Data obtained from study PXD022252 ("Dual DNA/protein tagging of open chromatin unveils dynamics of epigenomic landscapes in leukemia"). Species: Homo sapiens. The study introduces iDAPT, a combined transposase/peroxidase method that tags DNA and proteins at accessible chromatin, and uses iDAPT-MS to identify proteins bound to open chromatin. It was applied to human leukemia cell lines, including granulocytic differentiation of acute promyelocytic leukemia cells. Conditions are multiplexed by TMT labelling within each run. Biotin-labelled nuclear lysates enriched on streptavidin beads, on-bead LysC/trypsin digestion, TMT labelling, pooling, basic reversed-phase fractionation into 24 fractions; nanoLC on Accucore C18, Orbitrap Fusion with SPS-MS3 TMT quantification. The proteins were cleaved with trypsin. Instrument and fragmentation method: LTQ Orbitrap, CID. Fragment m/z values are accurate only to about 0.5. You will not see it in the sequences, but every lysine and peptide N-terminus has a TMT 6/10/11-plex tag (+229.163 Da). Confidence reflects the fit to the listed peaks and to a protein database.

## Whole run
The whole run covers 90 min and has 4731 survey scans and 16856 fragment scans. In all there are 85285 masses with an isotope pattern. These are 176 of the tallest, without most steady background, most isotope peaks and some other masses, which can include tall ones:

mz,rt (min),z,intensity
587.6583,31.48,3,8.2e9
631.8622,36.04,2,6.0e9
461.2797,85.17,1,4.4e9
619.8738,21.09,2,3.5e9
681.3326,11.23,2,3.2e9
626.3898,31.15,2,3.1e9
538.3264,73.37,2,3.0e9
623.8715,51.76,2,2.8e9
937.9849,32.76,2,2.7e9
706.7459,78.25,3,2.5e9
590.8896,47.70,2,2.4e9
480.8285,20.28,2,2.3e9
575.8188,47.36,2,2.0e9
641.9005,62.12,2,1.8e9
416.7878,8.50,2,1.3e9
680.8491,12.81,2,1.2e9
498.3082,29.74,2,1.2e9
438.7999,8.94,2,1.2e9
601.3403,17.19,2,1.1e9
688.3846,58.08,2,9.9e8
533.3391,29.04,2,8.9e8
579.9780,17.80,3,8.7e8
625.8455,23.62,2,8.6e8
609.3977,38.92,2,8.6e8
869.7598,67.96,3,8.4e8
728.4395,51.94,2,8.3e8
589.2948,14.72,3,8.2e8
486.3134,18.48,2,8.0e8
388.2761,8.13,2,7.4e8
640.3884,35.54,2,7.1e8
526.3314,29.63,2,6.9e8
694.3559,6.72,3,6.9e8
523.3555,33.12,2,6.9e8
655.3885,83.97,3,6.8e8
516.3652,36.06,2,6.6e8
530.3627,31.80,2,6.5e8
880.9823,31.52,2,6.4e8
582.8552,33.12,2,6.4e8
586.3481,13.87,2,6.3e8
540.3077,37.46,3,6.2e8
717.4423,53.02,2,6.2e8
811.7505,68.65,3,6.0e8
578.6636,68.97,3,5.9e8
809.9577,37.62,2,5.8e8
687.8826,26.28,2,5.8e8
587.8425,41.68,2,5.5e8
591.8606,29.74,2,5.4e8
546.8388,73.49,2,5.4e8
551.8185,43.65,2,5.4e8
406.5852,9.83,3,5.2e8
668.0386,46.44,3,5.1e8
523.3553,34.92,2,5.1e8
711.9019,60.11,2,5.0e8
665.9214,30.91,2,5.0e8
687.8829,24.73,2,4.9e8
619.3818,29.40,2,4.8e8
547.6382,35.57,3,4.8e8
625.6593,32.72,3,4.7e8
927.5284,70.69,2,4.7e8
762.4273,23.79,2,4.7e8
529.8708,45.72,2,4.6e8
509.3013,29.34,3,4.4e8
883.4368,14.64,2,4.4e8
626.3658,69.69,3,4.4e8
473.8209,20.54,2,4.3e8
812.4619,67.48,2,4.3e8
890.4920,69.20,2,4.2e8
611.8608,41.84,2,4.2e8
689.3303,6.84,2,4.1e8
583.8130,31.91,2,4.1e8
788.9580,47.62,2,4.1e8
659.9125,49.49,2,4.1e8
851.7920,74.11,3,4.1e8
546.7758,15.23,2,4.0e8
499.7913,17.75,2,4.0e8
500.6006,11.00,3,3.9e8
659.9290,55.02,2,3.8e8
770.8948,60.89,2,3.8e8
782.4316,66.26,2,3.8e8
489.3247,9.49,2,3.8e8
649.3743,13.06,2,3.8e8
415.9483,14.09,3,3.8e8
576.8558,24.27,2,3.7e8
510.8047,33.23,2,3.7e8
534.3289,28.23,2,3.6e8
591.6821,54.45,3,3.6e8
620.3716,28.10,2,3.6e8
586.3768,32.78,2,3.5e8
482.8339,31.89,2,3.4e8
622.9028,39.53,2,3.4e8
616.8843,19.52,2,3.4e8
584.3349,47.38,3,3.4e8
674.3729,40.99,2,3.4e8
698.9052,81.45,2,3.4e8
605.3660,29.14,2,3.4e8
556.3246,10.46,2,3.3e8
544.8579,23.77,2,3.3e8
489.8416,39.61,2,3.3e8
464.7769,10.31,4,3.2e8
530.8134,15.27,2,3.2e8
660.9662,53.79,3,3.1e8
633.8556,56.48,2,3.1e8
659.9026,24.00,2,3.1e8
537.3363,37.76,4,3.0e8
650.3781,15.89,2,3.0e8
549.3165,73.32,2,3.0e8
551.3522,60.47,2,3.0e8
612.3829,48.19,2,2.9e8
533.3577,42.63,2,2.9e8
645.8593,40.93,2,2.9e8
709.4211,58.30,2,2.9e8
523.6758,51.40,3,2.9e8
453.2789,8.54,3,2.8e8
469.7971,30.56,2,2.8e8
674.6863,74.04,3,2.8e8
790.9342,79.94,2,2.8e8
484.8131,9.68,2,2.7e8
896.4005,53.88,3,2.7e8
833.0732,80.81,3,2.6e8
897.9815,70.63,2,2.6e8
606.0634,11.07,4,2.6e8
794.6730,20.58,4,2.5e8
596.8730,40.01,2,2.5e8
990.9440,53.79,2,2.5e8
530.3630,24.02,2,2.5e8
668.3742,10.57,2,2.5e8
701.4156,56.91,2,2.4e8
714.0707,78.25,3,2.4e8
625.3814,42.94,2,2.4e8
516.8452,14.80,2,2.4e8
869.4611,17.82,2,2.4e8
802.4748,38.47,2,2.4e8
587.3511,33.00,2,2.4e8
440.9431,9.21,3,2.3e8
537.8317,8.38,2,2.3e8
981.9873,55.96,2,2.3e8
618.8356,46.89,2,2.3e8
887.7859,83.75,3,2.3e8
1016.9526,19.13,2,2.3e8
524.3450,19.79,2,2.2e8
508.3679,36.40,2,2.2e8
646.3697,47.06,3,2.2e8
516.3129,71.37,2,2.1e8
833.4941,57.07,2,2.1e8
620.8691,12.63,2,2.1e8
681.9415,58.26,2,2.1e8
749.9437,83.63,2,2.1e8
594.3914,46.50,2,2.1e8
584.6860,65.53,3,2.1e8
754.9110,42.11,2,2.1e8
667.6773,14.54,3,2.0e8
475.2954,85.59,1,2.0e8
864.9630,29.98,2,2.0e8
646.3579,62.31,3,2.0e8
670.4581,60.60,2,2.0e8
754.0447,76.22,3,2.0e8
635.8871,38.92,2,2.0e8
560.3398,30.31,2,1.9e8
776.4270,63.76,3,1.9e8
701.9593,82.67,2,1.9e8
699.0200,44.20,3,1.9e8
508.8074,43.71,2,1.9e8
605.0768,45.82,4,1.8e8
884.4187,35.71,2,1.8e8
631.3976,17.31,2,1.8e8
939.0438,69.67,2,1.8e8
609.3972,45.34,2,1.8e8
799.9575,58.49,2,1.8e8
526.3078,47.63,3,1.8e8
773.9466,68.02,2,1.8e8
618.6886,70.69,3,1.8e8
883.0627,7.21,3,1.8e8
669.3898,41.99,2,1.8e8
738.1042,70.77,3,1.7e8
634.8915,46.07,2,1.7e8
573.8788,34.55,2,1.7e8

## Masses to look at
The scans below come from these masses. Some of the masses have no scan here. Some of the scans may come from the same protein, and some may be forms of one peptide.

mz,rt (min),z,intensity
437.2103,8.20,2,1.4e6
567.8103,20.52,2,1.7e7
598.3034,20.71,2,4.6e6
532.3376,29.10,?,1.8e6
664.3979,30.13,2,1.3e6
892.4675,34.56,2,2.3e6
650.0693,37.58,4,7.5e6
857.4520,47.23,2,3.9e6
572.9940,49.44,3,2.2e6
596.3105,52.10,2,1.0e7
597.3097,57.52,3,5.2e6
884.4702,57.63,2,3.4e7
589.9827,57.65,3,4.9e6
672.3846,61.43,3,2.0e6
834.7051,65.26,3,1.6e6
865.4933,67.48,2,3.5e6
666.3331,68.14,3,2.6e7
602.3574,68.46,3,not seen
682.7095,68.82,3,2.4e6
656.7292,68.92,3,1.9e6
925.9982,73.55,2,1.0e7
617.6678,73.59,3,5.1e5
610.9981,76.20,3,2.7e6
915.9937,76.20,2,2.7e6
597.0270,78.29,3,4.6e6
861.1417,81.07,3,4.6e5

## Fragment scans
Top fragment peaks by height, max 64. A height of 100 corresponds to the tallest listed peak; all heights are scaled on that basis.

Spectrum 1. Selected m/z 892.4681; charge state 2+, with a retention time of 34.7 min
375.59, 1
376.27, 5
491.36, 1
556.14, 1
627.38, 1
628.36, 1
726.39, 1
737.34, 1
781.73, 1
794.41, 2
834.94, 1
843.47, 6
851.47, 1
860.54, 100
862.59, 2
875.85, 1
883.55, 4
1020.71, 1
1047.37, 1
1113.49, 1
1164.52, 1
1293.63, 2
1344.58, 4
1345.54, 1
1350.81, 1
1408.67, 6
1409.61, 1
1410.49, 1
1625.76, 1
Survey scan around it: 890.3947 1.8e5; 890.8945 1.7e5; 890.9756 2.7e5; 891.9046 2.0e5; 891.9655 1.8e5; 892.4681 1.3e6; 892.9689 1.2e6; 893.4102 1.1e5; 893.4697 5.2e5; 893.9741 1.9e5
Likeliest peptide: GM(ox)GEAVQEFVDK
Match probability: 0.90
From: Double-strand break repair protein MRE11 (MRE11, P49959)
Fragment assignments: 376.27 is y1 | 1408.67 is b11 | 883.55 is p-H2O^2 | 1409.61 is b11 M+1

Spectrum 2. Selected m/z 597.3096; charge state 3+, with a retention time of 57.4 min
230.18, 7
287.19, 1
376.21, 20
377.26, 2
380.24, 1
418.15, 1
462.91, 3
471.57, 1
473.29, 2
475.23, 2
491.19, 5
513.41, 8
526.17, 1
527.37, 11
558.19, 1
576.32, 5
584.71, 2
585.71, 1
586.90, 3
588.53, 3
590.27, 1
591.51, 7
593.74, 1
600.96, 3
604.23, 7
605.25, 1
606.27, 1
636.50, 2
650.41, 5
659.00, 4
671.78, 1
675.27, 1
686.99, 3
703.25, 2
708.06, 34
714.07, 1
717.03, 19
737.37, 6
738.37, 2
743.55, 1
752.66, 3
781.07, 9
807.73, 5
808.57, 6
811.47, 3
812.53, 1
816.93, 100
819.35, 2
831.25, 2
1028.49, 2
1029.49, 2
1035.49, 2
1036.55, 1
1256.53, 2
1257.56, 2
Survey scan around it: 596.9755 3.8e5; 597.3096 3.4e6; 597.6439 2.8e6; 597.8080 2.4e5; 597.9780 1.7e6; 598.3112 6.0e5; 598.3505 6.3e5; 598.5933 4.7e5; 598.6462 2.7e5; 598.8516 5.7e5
Likeliest peptide: GMGEAVQEFVDK and a sodium ion in place of a proton (+21.982 Da), position not fixed by the fragments
Match probability: 0.90
From: Double-strand break repair protein MRE11 (MRE11, P49959)
Fragment assignments: 376.21 is y1 | 491.19 is y2 | 737.37 is y4 | 686.99 is y10^2 | 752.66 is y11^2 | 475.23 is b3 | 604.23 is b4 | 527.37 is b8^2 | 600.96 is b9^2 | 650.41 is b10^2 | 708.06 is b11^2 | 584.71 is y8-H2O^2 | 576.32 is a4 | 377.26 is y1 M+1 | 605.25 is b4 M+1 | 738.37 is y4 M+1

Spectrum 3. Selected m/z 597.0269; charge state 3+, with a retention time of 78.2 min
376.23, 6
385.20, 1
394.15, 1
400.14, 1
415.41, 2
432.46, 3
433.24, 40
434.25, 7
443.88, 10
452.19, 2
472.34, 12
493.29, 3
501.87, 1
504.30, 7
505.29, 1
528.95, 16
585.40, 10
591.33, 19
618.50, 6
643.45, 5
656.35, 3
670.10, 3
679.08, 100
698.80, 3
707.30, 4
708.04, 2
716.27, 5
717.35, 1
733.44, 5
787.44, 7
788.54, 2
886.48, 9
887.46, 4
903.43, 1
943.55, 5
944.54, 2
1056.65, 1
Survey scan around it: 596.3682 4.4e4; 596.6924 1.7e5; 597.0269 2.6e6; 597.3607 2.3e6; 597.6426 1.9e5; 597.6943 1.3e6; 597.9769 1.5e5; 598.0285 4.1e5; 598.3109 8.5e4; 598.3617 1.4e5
Likeliest peptide: VTLLMVGLDNAGK
Match probability: 0.99
From: ADP-ribosylation factor-like protein 13B (ARL13B, Q3SXY8)
Fragment assignments: 376.23 is y1 | 433.24 is y2 | 504.30 is y3 | 733.44 is y5 | 903.43 is y7 | 656.35 is b4 | 787.44 is b5 | 886.48 is b6 | 443.88 is b6^2 | 943.55 is b7 | 472.34 is b7^2 | 1056.65 is b8 | 528.95 is b8^2 | 643.45 is b10^2 | 679.08 is b11^2 | 707.30 is b12^2 | 716.27 is y5-NH3 | 591.33 is p-H2O^3 | 434.25 is y2 M+1 | 505.29 is y3 M+1 | 717.35 is y5-NH3 M+1 | 788.54 is b5 M+1 | 887.46 is b6 M+1 | 944.54 is b7 M+1

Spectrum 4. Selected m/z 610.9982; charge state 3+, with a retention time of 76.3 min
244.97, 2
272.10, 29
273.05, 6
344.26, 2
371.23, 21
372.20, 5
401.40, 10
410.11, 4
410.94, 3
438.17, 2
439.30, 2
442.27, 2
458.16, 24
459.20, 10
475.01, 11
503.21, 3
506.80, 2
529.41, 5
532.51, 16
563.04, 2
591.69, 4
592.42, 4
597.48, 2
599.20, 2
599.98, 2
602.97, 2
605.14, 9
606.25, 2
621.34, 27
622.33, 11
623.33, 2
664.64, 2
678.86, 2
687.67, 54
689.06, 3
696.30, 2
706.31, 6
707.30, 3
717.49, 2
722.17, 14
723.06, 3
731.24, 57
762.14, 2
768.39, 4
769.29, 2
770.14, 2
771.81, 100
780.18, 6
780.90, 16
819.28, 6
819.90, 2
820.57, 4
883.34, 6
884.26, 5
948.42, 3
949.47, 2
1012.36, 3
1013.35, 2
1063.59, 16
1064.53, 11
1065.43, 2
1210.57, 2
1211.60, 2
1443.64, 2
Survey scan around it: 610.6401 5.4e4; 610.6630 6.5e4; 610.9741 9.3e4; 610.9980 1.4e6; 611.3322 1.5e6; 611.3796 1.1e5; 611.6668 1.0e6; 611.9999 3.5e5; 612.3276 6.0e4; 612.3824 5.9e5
Likeliest peptide: YVITIEDFYSVPR
Match probability: 0.99
From: Ubiquitin carboxyl-terminal hydrolase 24 (USP24, Q9UPU5)
Fragment assignments: 272.10 is y2 | 371.23 is y3 | 458.16 is y4 | 621.34 is y5 | 768.39 is y6 | 883.34 is y7 | 1012.36 is y8 | 706.31 is b4 | 819.28 is b5 | 948.42 is b6 | 475.01 is b6^2 | 1063.59 is b7 | 532.51 is b7^2 | 1210.57 is b8 | 687.67 is b9^2 | 731.24 is b10^2 | 780.90 is b11^2 | 771.81 is b11-H2O^2 | 819.90 is b12-H2O^2 | 372.20 is y3 M+1 | 459.20 is y4 M+1 | 622.33 is y5 M+1 | 707.30 is b4 M+1 | 769.29 is y6 M+1 | 1013.35 is y8 M+1 | 1064.53 is b7 M+1 | 1211.60 is b8 M+1

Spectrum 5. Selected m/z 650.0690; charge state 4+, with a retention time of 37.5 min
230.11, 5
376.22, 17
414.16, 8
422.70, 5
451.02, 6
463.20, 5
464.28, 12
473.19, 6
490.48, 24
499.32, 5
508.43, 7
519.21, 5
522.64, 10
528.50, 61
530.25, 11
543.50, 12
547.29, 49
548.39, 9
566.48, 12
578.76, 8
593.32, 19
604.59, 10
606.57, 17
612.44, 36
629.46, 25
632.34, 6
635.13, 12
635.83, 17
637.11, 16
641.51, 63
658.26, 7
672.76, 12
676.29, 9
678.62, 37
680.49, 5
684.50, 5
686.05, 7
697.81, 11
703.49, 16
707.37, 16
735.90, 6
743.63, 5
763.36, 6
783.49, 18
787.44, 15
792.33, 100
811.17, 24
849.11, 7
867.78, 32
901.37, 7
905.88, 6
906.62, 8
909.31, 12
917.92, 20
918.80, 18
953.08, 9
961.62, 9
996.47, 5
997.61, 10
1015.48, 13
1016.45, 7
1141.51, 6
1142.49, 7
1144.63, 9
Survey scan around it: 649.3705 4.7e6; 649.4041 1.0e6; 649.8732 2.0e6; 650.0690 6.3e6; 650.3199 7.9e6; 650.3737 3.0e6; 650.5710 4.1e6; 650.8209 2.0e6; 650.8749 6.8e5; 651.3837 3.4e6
Likeliest peptide: AIEDEGGNPDEIEITSEGNK, carrying a sodium ion in place of a proton (+21.982 Da) at an undetermined site
Match probability: 0.90
From: Scaffold attachment factor B1 (SAFB, Q15424)
Fragment assignments: 376.22 is y1 | 547.29 is y3 | 676.29 is y4 | 763.36 is y5 | 686.05 is y10^2 | 743.63 is y11^2 | 792.33 is y12^2 | 849.11 is y13^2 | 905.88 is y15^2 | 414.16 is b2 | 658.26 is b4 | 787.44 is b5 | 901.37 is b7 | 1015.48 is b8 | 678.62 is b11^2 | 811.17 is b13^2 | 867.78 is b14^2 | 917.92 is b15^2 | 473.19 is y2-NH3 | 530.25 is y3-NH3 | 961.62 is b16^2 or y16-H2O^2 | 548.39 is y3 M+1 | 1016.45 is b8 M+1

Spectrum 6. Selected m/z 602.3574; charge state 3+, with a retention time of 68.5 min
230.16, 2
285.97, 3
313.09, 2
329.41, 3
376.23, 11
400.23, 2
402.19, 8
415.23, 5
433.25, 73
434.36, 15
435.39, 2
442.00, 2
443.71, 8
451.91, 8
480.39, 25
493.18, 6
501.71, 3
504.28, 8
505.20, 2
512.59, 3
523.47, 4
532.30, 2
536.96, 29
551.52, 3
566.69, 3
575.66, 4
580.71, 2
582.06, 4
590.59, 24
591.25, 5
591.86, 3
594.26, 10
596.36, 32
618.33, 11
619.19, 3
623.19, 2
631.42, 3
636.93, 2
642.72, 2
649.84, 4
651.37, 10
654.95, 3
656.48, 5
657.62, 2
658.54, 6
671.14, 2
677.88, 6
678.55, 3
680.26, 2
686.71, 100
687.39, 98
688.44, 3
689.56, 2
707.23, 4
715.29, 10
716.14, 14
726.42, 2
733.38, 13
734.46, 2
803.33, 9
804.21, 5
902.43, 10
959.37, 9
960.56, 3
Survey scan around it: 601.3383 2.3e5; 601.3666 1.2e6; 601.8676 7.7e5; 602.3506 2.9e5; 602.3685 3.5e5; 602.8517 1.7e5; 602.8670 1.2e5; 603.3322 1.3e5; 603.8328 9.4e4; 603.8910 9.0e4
Against scan 3, the neutral mass is about 15.99 Da heavier. Recurring here: scan 3's b4, y1, y2, y3 and y5. Moved by the same mass, divided by the ion's charge: that scan's b5 to 803.33, b6 to 902.43, b7^2 to 480.39, b8^2 to 536.96, b10^2 to 651.37.
Likeliest peptide: VTLLM(ox)VGLDNAGK
Match probability: 0.99
From: ADP-ribosylation factor-like protein 13B (ARL13B, Q3SXY8)
Fragment assignments: 376.23 is y1 | 433.25 is y2 | 504.28 is y3 | 618.33 is y4 | 733.38 is y5 | 501.71 is y8^2 | 656.48 is b4 | 803.33 is b5 | 902.43 is b6 | 480.39 is b7^2 | 536.96 is b8^2 | 594.26 is b9^2 | 651.37 is b10^2 | 686.71 is b11^2 | 715.29 is b12^2 or y5-H2O | 596.36 is p-H2O^3 | 434.36 is y2 M+1 | 505.20 is y3 M+1 | 619.19 is y4 M+1 | 657.62 is b4 M+1 | 734.46 is y5 M+1 | 804.21 is b5 M+1

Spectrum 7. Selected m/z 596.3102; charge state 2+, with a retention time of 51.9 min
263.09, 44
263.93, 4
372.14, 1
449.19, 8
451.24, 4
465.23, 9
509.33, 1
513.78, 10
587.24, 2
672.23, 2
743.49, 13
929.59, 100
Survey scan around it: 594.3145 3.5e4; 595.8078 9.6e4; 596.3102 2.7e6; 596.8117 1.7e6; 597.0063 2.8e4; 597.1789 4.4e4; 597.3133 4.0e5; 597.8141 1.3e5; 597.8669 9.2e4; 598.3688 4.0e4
Likeliest peptide: HAAYAWPF
Match probability: 0.99
From: Bromodomain-containing protein 4 (BRD4, O60885) (or a close relative)
Fragment assignments: 263.09 is y2 | 449.19 is y3 | 509.33 is b3 | 672.23 is b4 | 743.49 is b5 | 929.59 is b6 | 465.23 is b6^2 | 513.78 is b7^2

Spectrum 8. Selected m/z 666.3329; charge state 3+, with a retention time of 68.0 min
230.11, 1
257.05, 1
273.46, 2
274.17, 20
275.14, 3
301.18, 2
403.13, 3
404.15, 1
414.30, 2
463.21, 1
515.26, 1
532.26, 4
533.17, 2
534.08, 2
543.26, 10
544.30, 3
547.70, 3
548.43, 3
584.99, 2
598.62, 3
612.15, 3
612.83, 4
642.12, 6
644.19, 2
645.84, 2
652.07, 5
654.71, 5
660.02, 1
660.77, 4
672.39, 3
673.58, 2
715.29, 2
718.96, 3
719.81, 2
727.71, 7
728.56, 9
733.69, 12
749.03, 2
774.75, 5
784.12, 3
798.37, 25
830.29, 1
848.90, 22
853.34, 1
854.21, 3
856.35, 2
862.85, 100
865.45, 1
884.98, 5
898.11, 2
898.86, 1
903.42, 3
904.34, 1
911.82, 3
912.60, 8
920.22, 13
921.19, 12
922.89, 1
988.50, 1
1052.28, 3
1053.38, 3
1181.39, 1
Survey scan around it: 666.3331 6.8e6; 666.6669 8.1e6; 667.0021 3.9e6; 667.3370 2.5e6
Likeliest peptide: AIEEGTLEEIEEEVR and a sodium ion in place of a proton (+21.982 Da), position not fixed by the fragments
Match probability: 0.90
From: SWI/SNF-related matrix-associated actin-dependent regulator of chromatin subfamily A member 4 (SMARCA4, P51532)
Fragment assignments: 274.17 is y2 | 403.13 is y3 | 532.26 is y4 | 727.71 is y12^2 | 848.90 is y14^2 | 301.18 is b1 | 543.26 is b3 | 672.39 is b4 | 733.69 is b11^2 | 798.37 is b12^2 | 862.85 is b13^2 | 718.96 is y12-H2O^2 | 404.15 is y3 M+1 | 533.17 is y4 M+1 | 544.30 is b3 M+1 | 673.58 is b4 M+1

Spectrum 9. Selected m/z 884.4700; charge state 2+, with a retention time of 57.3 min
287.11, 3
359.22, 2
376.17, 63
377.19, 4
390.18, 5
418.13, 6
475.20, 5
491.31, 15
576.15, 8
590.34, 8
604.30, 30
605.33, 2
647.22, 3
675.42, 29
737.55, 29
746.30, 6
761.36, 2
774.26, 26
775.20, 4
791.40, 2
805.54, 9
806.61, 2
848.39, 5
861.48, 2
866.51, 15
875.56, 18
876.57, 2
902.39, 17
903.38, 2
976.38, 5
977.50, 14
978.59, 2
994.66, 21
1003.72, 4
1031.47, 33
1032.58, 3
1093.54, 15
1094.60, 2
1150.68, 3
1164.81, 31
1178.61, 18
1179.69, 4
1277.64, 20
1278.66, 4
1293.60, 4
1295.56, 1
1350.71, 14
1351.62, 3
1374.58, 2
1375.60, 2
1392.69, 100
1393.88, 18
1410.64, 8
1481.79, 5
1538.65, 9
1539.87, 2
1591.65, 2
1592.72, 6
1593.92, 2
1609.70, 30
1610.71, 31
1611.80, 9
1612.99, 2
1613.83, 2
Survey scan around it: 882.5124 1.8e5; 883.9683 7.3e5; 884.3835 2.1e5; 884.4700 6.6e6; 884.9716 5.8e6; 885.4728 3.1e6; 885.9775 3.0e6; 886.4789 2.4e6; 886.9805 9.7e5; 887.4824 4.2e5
Compared with scan 2, this peptide measures about 21.98 Da lighter. Shared peaks include that scan's b3, b4, y1, y2 and y4.
Likeliest peptide: GMGEAVQEFVDK
Match probability: 0.99
From: Double-strand break repair protein MRE11 (MRE11, P49959)
Fragment assignments: 376.17 is y1 | 491.31 is y2 | 590.34 is y3 | 737.55 is y4 | 866.51 is y5 | 994.66 is y6 | 1093.54 is y7 | 1164.81 is y8 | 1293.60 is y9 | 1350.71 is y10 | 1481.79 is y11 | 287.11 is b1 | 418.13 is b2 | 475.20 is b3 | 604.30 is b4 | 675.42 is b5 | 774.26 is b6 | 902.39 is b7 | 1031.47 is b8 | 1178.61 is b9 | 1277.64 is b10 | 1392.69 is b11 | 359.22 is y1-NH3 | 848.39 is y5-H2O | 977.50 is y6-NH3 | 1374.58 is b11-H2O | 390.18 is a2 | 875.56 is p-H2O^2 | 377.19 is y1 M+1 | 605.33 is b4 M+1 | 775.20 is b6 M+1 | 903.38 is b7 M+1 | 978.59 is y6-NH3 M+1 | 1032.58 is b8 M+1 | 1094.60 is y7 M+1 | 1179.69 is b9 M+1 | 1278.66 is b10 M+1 | 1351.62 is y10 M+1 | 1393.88 is b11 M+1

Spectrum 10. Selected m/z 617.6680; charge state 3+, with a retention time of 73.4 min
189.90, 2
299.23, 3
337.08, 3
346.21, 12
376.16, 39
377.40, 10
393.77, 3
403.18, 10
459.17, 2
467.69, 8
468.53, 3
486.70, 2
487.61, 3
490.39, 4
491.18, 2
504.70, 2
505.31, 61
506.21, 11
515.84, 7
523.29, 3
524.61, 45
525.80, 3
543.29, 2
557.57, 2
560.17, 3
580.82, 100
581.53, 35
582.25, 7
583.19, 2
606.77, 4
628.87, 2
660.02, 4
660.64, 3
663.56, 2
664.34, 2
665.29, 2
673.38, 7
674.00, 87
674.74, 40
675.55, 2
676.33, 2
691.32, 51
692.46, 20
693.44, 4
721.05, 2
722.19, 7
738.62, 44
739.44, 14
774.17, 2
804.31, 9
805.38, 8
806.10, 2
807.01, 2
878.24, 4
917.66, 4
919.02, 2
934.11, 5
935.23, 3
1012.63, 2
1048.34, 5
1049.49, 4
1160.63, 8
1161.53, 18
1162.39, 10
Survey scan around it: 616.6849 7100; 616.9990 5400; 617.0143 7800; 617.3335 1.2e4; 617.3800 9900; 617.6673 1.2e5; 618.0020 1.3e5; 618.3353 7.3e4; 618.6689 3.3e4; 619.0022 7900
Likeliest peptide: AMQDMQLLWEK
Match probability: 0.99
From: SURP and G-patch domain-containing protein 1 (SUGP1, Q8IWZ8)
Fragment assignments: 376.16 is y1 | 505.31 is y2 | 691.32 is y3 | 346.21 is y3^2 | 804.31 is y4 | 917.66 is y5 | 523.29 is y6^2 | 560.17 is b3 | 467.69 is b6^2 | 524.61 is b7^2 | 1160.63 is b8 | 580.82 is b8^2 | 674.00 is b9^2 | 738.62 is b10^2 | 673.38 is y3-H2O | 506.21 is y2 M+1 | 692.46 is y3 M+1

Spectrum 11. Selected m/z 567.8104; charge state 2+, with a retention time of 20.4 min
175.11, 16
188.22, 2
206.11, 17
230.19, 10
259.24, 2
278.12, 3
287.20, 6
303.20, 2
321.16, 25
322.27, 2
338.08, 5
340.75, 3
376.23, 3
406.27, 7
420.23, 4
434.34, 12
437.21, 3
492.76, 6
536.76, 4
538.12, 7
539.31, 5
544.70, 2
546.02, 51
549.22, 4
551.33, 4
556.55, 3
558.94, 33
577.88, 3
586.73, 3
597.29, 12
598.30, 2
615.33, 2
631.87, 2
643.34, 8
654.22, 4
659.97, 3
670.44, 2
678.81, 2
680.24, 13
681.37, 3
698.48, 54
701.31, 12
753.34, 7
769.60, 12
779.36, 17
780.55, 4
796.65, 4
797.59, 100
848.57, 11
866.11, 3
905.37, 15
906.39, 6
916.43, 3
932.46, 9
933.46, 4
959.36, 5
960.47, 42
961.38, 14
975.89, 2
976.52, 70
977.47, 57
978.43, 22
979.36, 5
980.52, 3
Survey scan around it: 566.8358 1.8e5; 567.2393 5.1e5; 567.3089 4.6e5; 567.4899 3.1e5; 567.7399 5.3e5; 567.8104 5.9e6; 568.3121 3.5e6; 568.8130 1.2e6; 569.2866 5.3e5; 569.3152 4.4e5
Likeliest peptide: GFYTVYR
Match probability: 0.99
From: DnaJ homolog subfamily C member 21 (DNAJC21, Q5F1R6)
Fragment assignments: 175.11 is y1 | 338.08 is y2 | 437.21 is y3 | 701.31 is y5 | 848.57 is y6 | 287.20 is b1 | 434.34 is b2 | 597.29 is b3 | 698.48 is b4 | 797.59 is b5 | 960.47 is b6 | 321.16 is y2-NH3 | 420.23 is y3-NH3 | 680.24 is b4-H2O | 779.36 is b5-H2O | 259.24 is a1 | 406.27 is a2 | 932.46 is a6 | 558.94 is p-H2O^2 | 598.30 is b3 M+1 | 681.37 is b4-H2O M+1 | 780.55 is b5-H2O M+1 | 961.38 is b6 M+1

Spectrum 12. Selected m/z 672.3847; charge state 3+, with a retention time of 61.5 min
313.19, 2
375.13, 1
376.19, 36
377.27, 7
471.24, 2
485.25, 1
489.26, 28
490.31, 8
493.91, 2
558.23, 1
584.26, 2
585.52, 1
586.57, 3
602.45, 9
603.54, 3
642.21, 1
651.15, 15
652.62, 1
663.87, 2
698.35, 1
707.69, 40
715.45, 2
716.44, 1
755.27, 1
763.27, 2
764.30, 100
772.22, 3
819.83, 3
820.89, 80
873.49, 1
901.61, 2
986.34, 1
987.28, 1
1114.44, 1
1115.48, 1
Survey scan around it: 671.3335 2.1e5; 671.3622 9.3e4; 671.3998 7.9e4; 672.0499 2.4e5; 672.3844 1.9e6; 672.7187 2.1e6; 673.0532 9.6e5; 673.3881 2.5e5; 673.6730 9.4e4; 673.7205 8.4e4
Likeliest peptide: GGDPSETLQGELILK
Match probability: 0.99
From: Rho guanine nucleotide exchange factor 18 (ARHGEF18, Q6ZSZ5)
Fragment assignments: 376.19 is y1 | 489.26 is y2 | 602.45 is y3 | 715.45 is y4 | 772.22 is b6 | 1114.44 is b9 | 586.57 is b10^2 | 651.15 is b11^2 | 707.69 is b12^2 | 764.30 is b13^2 | 820.89 is b14^2 | 471.24 is y2-H2O | 584.26 is y3-H2O | 377.27 is y1 M+1 | 490.31 is y2 M+1 | 603.54 is y3 M+1 | 716.44 is y4 M+1

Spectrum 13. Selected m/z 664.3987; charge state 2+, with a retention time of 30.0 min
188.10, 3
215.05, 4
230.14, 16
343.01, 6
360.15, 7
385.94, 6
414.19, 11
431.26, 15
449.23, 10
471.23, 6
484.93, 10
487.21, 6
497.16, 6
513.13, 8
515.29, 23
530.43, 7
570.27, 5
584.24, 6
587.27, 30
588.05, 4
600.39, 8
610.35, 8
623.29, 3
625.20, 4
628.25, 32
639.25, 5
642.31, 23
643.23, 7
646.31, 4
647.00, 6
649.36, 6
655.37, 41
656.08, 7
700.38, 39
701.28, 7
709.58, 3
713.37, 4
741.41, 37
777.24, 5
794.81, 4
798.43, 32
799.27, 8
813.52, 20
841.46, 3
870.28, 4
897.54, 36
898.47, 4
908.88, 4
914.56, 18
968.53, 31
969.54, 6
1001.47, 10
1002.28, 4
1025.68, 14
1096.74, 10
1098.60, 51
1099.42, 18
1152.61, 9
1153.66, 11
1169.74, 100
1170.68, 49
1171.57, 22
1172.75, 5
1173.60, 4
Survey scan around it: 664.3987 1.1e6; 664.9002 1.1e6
Likeliest peptide: PSTIIGVAGAGR
Match probability: 0.99
From: NAD-dependent malic enzyme, mitochondrial (ME2, P23368)
Fragment assignments: 360.15 is y4 | 431.26 is y5 | 587.27 is y7 | 700.38 is y8 | 813.52 is y9 | 914.56 is y10 | 1001.47 is y11 | 414.19 is b2 | 515.29 is b3 | 628.25 is b4 | 741.41 is b5 | 798.43 is b6 | 897.54 is b7 | 968.53 is b8 | 1025.68 is b9 | 1096.74 is b10 | 1153.66 is b11 | 215.05 is y2-NH3 | 570.27 is y7-NH3 | 610.35 is b4-H2O | 487.21 is a3 | 600.39 is a4 | 713.37 is a5 | 655.37 is p-H2O^2 | 701.28 is y8 M+1 | 799.27 is b6 M+1 | 898.47 is b7 M+1 | 969.54 is b8 M+1 | 1002.28 is y11 M+1

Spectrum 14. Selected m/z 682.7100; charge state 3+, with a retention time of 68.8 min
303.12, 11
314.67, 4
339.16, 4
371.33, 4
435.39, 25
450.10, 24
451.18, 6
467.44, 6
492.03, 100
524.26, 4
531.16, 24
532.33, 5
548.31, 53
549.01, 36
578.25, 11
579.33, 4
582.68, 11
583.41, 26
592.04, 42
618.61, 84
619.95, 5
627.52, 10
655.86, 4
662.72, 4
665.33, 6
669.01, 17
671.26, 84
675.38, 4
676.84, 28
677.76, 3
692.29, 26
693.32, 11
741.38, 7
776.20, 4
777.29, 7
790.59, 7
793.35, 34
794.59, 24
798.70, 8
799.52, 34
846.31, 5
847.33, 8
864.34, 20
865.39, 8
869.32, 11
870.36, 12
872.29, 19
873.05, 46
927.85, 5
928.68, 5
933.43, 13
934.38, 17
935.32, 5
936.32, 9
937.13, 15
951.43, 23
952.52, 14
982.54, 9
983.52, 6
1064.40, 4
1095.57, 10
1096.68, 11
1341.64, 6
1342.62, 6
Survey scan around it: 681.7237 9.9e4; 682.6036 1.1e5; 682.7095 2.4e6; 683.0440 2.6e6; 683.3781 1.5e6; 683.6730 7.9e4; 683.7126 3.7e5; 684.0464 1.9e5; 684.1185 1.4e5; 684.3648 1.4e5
Likeliest peptide: SDVPIQLLSATNQFQR
Match probability: 0.99
From: Rho guanine nucleotide exchange factor 18 (ARHGEF18, Q6ZSZ5)
Fragment assignments: 303.12 is y2 | 450.10 is y3 | 578.25 is y4 | 692.29 is y5 | 793.35 is y6 | 864.34 is y7 | 951.43 is y8 | 1064.40 is y9 | 531.16 is b3 | 741.38 is b5 | 869.32 is b6 | 435.39 is b6^2 | 982.54 is b7 | 1095.57 is b8 | 548.31 is b8^2 | 592.04 is b9^2 | 627.52 is b10^2 | 872.29 is b14^2 | 936.32 is b15^2 | 846.31 is y7-H2O | 847.33 is y7-NH3 | 933.43 is y8-H2O | 934.38 is y8-NH3 | 582.68 is b9-H2O^2 | 618.61 is b10-H2O^2 | 669.01 is b11-H2O^2 | 676.84 is p-H2O^3 | 451.18 is y3 M+1 | 532.33 is b3 M+1 | 579.33 is y4 M+1 | 693.32 is y5 M+1 | 935.32 is y8-NH3 M+1 | 952.52 is y8 M+1 | 983.52 is b7 M+1

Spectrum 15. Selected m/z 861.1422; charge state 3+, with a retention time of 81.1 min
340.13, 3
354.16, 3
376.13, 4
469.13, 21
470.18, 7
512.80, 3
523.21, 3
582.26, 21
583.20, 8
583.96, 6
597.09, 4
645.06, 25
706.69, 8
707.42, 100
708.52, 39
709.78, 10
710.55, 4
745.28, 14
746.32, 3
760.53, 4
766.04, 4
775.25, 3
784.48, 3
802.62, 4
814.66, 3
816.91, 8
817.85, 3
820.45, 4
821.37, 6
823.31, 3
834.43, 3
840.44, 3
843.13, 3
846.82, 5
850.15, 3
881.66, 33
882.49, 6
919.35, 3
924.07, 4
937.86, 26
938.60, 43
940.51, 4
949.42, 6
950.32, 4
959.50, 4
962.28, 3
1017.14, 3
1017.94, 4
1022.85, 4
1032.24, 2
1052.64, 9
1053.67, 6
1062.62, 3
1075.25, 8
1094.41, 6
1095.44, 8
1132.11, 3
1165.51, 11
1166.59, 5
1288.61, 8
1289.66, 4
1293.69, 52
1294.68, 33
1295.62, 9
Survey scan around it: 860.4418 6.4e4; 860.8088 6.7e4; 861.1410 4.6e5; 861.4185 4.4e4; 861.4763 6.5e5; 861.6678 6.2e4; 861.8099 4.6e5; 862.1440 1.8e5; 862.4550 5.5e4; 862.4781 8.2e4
Likeliest peptide: EEQEPPILQPEIEIPSFK
Match probability: 0.99
From: Histone-lysine N-methyltransferase ASH1L (ASH1L, Q9NR48)
Fragment assignments: 376.13 is y1 | 523.21 is y2 | 707.42 is y4 | 820.45 is y5 | 949.42 is y6 | 1062.62 is y7 | 1288.61 is y9 | 645.06 is y9^2 | 745.28 is b4 | 1052.64 is b7 | 1165.51 is b8 | 1293.69 is b9 | 760.53 is b11^2 | 816.91 is b12^2 | 881.66 is b13^2 | 937.86 is b14^2 | 708.52 is y4 M+1 | 746.32 is b4 M+1 | 950.32 is y6 M+1 | 1053.67 is b7 M+1 | 1166.59 is b8 M+1 | 1289.66 is y9 M+1 | 1294.68 is b9 M+1

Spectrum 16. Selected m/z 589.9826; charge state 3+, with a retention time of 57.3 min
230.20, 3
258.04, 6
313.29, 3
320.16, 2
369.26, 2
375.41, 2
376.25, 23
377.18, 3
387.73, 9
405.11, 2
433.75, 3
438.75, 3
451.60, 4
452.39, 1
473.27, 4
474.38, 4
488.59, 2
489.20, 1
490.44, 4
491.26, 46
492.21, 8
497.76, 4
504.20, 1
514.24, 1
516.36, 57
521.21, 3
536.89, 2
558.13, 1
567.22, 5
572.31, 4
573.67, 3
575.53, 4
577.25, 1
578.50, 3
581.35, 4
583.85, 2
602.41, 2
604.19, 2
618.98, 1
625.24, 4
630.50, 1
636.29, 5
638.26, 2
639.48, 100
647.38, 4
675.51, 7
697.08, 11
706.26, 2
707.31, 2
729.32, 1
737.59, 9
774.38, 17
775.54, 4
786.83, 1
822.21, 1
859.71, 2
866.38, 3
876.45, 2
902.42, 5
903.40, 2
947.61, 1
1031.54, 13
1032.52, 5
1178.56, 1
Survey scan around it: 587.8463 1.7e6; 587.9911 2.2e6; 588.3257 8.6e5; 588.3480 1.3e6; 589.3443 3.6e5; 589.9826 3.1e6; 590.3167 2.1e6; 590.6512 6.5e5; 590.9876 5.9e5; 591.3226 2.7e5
The same neutral mass as scan 9, at another charge and at about the same time. The peaks in common include scan 9's b6, b7, b8, b9, y1, y2, y4 and y5.
Likeliest peptide: GMGEAVQEFVDK
Match probability: 0.99
From: Double-strand break repair protein MRE11 (MRE11, P49959)
Fragment assignments: 376.25 is y1 | 491.26 is y2 | 737.59 is y4 | 866.38 is y5 | 433.75 is y5^2 | 497.76 is y6^2 | 774.38 is b6 | 387.73 is b6^2 | 902.42 is b7 | 1031.54 is b8 | 516.36 is b8^2 | 1178.56 is b9 | 639.48 is b10^2 | 697.08 is b11^2 | 473.27 is y2-H2O | 572.31 is y3-H2O | 377.18 is y1 M+1 | 492.21 is y2 M+1 | 775.54 is b6 M+1 | 903.40 is b7 M+1 | 1032.52 is b8 M+1

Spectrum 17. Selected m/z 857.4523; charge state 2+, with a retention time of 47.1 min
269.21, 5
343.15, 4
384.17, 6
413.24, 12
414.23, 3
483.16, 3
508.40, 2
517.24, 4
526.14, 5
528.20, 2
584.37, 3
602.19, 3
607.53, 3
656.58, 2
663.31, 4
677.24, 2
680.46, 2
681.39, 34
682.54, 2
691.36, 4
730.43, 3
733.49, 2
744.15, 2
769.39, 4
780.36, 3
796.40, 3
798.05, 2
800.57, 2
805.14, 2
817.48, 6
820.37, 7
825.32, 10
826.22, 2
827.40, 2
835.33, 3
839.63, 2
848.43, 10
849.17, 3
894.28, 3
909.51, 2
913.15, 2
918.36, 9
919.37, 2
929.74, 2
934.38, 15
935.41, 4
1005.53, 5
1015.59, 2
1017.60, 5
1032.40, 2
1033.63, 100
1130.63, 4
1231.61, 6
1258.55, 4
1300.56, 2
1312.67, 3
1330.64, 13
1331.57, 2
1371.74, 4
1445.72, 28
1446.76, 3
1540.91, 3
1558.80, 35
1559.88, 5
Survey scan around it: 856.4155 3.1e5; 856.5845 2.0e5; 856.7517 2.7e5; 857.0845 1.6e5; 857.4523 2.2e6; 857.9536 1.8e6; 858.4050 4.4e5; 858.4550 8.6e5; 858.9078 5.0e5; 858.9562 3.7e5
Likeliest peptide: LAGGYENVPTVDIH
Match probability: 0.99
From: Multifunctional procollagen lysine hydroxylase and glycosyltransferase LH3 (PLOD3, O60568)
Fragment assignments: 269.21 is y2 | 384.17 is y3 | 483.16 is y4 | 584.37 is y5 | 681.39 is y6 | 780.36 is y7 | 1300.56 is y12 | 1371.74 is y13 | 343.15 is b1 | 691.36 is b5 | 820.37 is b6 | 934.38 is b7 | 1033.63 is b8 | 1130.63 is b9 | 1231.61 is b10 | 1330.64 is b11 | 1445.72 is b12 | 1558.80 is b13 | 1015.59 is b8-H2O | 1312.67 is b11-H2O | 1540.91 is b13-H2O | 848.43 is p-H2O^2 | 682.54 is y6 M+1 | 935.41 is b7 M+1 | 1331.57 is b11 M+1 | 1446.76 is b12 M+1 | 1559.88 is b13 M+1

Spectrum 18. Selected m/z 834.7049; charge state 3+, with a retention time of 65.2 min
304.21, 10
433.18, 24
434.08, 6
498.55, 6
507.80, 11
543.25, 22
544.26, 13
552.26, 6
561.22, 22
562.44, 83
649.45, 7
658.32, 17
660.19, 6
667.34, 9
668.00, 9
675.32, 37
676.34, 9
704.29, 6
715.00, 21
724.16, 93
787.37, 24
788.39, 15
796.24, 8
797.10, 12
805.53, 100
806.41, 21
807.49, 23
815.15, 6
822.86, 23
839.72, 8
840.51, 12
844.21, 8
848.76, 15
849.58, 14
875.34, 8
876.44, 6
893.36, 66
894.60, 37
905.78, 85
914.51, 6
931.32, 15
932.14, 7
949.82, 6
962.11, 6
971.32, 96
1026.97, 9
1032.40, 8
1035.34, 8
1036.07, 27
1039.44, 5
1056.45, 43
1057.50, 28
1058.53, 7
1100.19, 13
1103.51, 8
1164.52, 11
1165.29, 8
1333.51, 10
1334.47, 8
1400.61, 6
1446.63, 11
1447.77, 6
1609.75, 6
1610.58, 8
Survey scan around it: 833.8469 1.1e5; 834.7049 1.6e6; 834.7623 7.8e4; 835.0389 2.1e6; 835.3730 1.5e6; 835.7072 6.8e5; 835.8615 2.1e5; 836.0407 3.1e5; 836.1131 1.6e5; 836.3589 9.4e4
Likeliest peptide: no peptide assigned

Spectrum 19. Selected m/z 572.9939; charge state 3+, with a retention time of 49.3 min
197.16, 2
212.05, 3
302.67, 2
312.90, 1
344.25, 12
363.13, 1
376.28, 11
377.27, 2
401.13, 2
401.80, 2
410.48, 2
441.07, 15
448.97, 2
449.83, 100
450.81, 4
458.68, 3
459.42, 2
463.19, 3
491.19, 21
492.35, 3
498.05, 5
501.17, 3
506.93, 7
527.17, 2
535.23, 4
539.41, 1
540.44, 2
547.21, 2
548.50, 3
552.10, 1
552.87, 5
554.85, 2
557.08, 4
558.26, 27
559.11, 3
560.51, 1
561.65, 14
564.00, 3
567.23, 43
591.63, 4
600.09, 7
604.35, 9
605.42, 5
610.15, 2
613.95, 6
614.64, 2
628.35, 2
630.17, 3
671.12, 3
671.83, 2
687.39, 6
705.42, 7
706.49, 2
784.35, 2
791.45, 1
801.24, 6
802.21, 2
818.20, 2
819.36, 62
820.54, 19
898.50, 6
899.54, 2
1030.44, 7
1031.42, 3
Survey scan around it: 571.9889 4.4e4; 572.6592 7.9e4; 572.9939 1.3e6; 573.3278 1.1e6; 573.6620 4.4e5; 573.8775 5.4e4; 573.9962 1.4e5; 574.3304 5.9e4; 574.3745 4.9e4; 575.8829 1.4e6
Likeliest peptide: VEHSPGPPPVDK
Match probability: 0.95
From: YY1-associated protein 1 (YY1AP1, Q9H869)
Fragment assignments: 376.28 is y1 | 491.19 is y2 | 687.39 is y4 | 344.25 is y4^2 | 784.35 is y5 | 441.07 is y6^2 | 561.65 is y9^2 | 1030.44 is b8 | 613.95 is b10^2 | 377.27 is y1 M+1 | 492.35 is y2 M+1 | 1031.42 is b8 M+1

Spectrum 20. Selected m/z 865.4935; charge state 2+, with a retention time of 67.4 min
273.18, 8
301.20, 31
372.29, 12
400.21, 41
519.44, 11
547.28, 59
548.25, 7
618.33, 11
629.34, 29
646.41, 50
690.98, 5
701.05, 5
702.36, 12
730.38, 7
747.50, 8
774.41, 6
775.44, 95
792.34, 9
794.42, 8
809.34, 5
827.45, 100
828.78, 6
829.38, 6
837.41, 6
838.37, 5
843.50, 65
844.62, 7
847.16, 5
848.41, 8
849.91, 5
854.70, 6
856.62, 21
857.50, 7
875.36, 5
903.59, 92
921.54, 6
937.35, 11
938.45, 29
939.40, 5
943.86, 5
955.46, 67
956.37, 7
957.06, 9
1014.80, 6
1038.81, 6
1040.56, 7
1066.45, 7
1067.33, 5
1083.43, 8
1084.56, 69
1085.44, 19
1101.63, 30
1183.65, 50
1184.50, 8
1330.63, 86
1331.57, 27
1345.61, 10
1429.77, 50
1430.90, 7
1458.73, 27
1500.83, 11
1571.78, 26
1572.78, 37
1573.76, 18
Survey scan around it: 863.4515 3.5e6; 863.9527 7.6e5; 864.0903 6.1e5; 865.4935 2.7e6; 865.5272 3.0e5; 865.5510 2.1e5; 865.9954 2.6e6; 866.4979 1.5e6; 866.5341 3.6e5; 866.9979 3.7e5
Likeliest peptide: AVFVEQPTPFLPR
Match probability: 0.99
From: Multifunctional procollagen lysine hydroxylase and glycosyltransferase LH3 (PLOD3, O60568)
Fragment assignments: 629.34 is y5 | 730.38 is y6 | 827.45 is y7 | 955.46 is y8 | 1084.56 is y9 | 1183.65 is y10 | 1330.63 is y11 | 1429.77 is y12 | 301.20 is b1 | 400.21 is b2 | 547.28 is b3 | 646.41 is b4 | 775.44 is b5 | 903.59 is b6 | 1101.63 is b8 | 1345.61 is b10 | 1458.73 is b11 | 938.45 is y8-NH3 | 1066.45 is y9-H2O | 273.18 is a1 | 372.29 is a2 | 519.44 is a3 | 618.33 is a4 | 747.50 is a5 | 856.62 is p-H2O^2 | 548.25 is b3 M+1 | 939.40 is y8-NH3 M+1 | 956.37 is y8 M+1 | 1067.33 is y9-H2O M+1 | 1085.44 is y9 M+1 | 1184.50 is y10 M+1 | 1331.57 is y11 M+1

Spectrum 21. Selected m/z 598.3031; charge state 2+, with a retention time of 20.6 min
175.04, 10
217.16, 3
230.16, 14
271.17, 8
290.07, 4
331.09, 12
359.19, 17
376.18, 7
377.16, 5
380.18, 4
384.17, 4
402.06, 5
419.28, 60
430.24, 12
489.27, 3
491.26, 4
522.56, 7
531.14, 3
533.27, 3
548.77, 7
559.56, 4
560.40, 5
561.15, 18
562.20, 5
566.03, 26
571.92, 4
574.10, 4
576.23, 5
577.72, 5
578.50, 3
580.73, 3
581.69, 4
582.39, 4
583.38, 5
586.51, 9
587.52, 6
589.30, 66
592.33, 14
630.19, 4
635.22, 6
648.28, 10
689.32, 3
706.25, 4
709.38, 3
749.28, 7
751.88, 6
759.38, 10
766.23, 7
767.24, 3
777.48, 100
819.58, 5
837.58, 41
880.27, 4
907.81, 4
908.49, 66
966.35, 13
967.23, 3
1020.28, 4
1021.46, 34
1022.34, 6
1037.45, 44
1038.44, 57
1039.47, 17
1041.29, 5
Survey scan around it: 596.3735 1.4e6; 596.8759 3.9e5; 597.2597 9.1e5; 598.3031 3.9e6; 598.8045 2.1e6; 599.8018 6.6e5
Likeliest peptide: EAMSEMLR
Match probability: 0.99
From: ADP-ribosylation factor-like protein 13B (ARL13B, Q3SXY8)
Fragment assignments: 175.04 is y1 | 419.28 is y3 | 635.22 is y5 | 766.23 is y6 | 837.58 is y7 | 359.19 is b1 | 430.24 is b2 | 561.15 is b3 | 648.28 is b4 | 777.48 is b5 | 908.49 is b6 | 1021.46 is b7 | 271.17 is y2-NH3 | 531.14 is y4-NH3 | 630.19 is b4-H2O | 759.38 is b5-H2O | 331.09 is a1 | 533.27 is a3 | 589.30 is p-H2O^2 | 562.20 is b3 M+1 | 767.24 is y6 M+1 | 1022.34 is b7 M+1

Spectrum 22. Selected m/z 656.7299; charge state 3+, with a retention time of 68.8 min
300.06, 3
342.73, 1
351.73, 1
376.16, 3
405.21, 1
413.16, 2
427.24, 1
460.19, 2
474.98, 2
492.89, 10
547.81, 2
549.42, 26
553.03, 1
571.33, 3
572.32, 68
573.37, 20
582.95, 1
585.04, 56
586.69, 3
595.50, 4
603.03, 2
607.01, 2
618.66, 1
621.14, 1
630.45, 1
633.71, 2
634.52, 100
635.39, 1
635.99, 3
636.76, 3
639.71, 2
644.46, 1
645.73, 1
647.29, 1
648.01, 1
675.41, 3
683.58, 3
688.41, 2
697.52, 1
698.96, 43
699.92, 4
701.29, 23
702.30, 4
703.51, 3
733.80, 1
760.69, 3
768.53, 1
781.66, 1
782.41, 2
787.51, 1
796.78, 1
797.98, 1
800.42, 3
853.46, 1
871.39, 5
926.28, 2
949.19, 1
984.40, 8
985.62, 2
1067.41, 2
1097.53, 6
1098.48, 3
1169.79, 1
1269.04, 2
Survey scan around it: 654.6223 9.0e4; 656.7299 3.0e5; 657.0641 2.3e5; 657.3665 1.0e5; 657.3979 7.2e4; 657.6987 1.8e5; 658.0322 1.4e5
Likeliest peptide: AVEQDVLIAVEPVK
Match probability: 0.99
From: N-acetylgalactosamine kinase (GALK2, Q01415)
Fragment assignments: 376.16 is y1 | 572.32 is y3 | 701.29 is y4 | 800.42 is y5 | 984.40 is b7 | 585.04 is b9^2 | 634.52 is b10^2 | 698.96 is b11^2 | 492.89 is y7^2 or b7^2 | 549.42 is y8^2 or b8^2 | 573.37 is y3 M+1 | 702.30 is y4 M+1

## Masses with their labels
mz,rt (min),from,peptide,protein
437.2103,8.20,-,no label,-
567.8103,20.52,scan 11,GFYTVYR,DNAJC21
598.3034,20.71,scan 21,EAMSEMLR,ARL13B
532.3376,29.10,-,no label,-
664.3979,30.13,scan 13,PSTIIGVAGAGR,ME2
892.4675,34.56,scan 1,GM(ox)GEAVQEFVDK,MRE11
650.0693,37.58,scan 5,AIEDEGGNPDEIEITSEGNK + a sodium ion in place of a proton (+21.982 Da) (site open),SAFB
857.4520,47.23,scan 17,LAGGYENVPTVDIH,PLOD3
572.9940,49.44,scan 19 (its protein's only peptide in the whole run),VEHSPGPPPVDK,YY1AP1 (rests on one peptide)
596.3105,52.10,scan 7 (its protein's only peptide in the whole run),HAAYAWPF,BRD4 (or a close relative) (rests on one peptide)
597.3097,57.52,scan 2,"GMGEAVQEFVDK and a sodium ion in place of a proton (+21.982 Da), position not fixed by the fragments",MRE11
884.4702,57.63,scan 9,GMGEAVQEFVDK,MRE11
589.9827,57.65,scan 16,GMGEAVQEFVDK,MRE11
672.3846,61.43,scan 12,GGDPSETLQGELILK,ARHGEF18
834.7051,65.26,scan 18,no label,-
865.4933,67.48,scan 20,AVFVEQPTPFLPR,PLOD3
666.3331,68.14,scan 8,"AIEEGTLEEIEEEVR and a sodium ion in place of a proton (+21.982 Da), position not fixed by the fragments",SMARCA4
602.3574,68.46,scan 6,VTLLM(ox)VGLDNAGK,ARL13B
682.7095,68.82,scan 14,SDVPIQLLSATNQFQR,ARHGEF18
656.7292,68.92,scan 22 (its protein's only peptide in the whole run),AVEQDVLIAVEPVK,GALK2 (rests on one peptide)
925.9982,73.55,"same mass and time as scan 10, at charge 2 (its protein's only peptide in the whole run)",AMQDMQLLWEK,SUGP1 (rests on one peptide)
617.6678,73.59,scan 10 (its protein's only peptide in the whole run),AMQDMQLLWEK,SUGP1 (rests on one peptide)
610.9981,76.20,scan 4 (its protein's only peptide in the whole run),YVITIEDFYSVPR,USP24 (rests on one peptide)
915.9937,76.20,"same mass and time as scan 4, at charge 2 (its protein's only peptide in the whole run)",YVITIEDFYSVPR,USP24 (rests on one peptide)
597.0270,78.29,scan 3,VTLLMVGLDNAGK,ARL13B
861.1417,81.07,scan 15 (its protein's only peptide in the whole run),EEQEPPILQPEIEIPSFK,ASH1L (rests on one peptide)

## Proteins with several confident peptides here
- Scans 3, 6 and 21: 2 peptides of ADP-ribosylation factor-like protein 13B (ARL13B, Q3SXY8). These scans cover residues 22-34 and 109-116 of its 428 residues.
- Scans 12 and 14: 2 peptides of Rho guanine nucleotide exchange factor 18 (ARHGEF18, Q6ZSZ5). These scans cover residues 859-873 and 1212-1227 of its 1361 residues.
- Scans 17 and 20: 2 peptides of Multifunctional procollagen lysine hydroxylase and glycosyltransferase LH3 (PLOD3, O60568). These scans cover residues 301-313 and 600-613 of its 738 residues.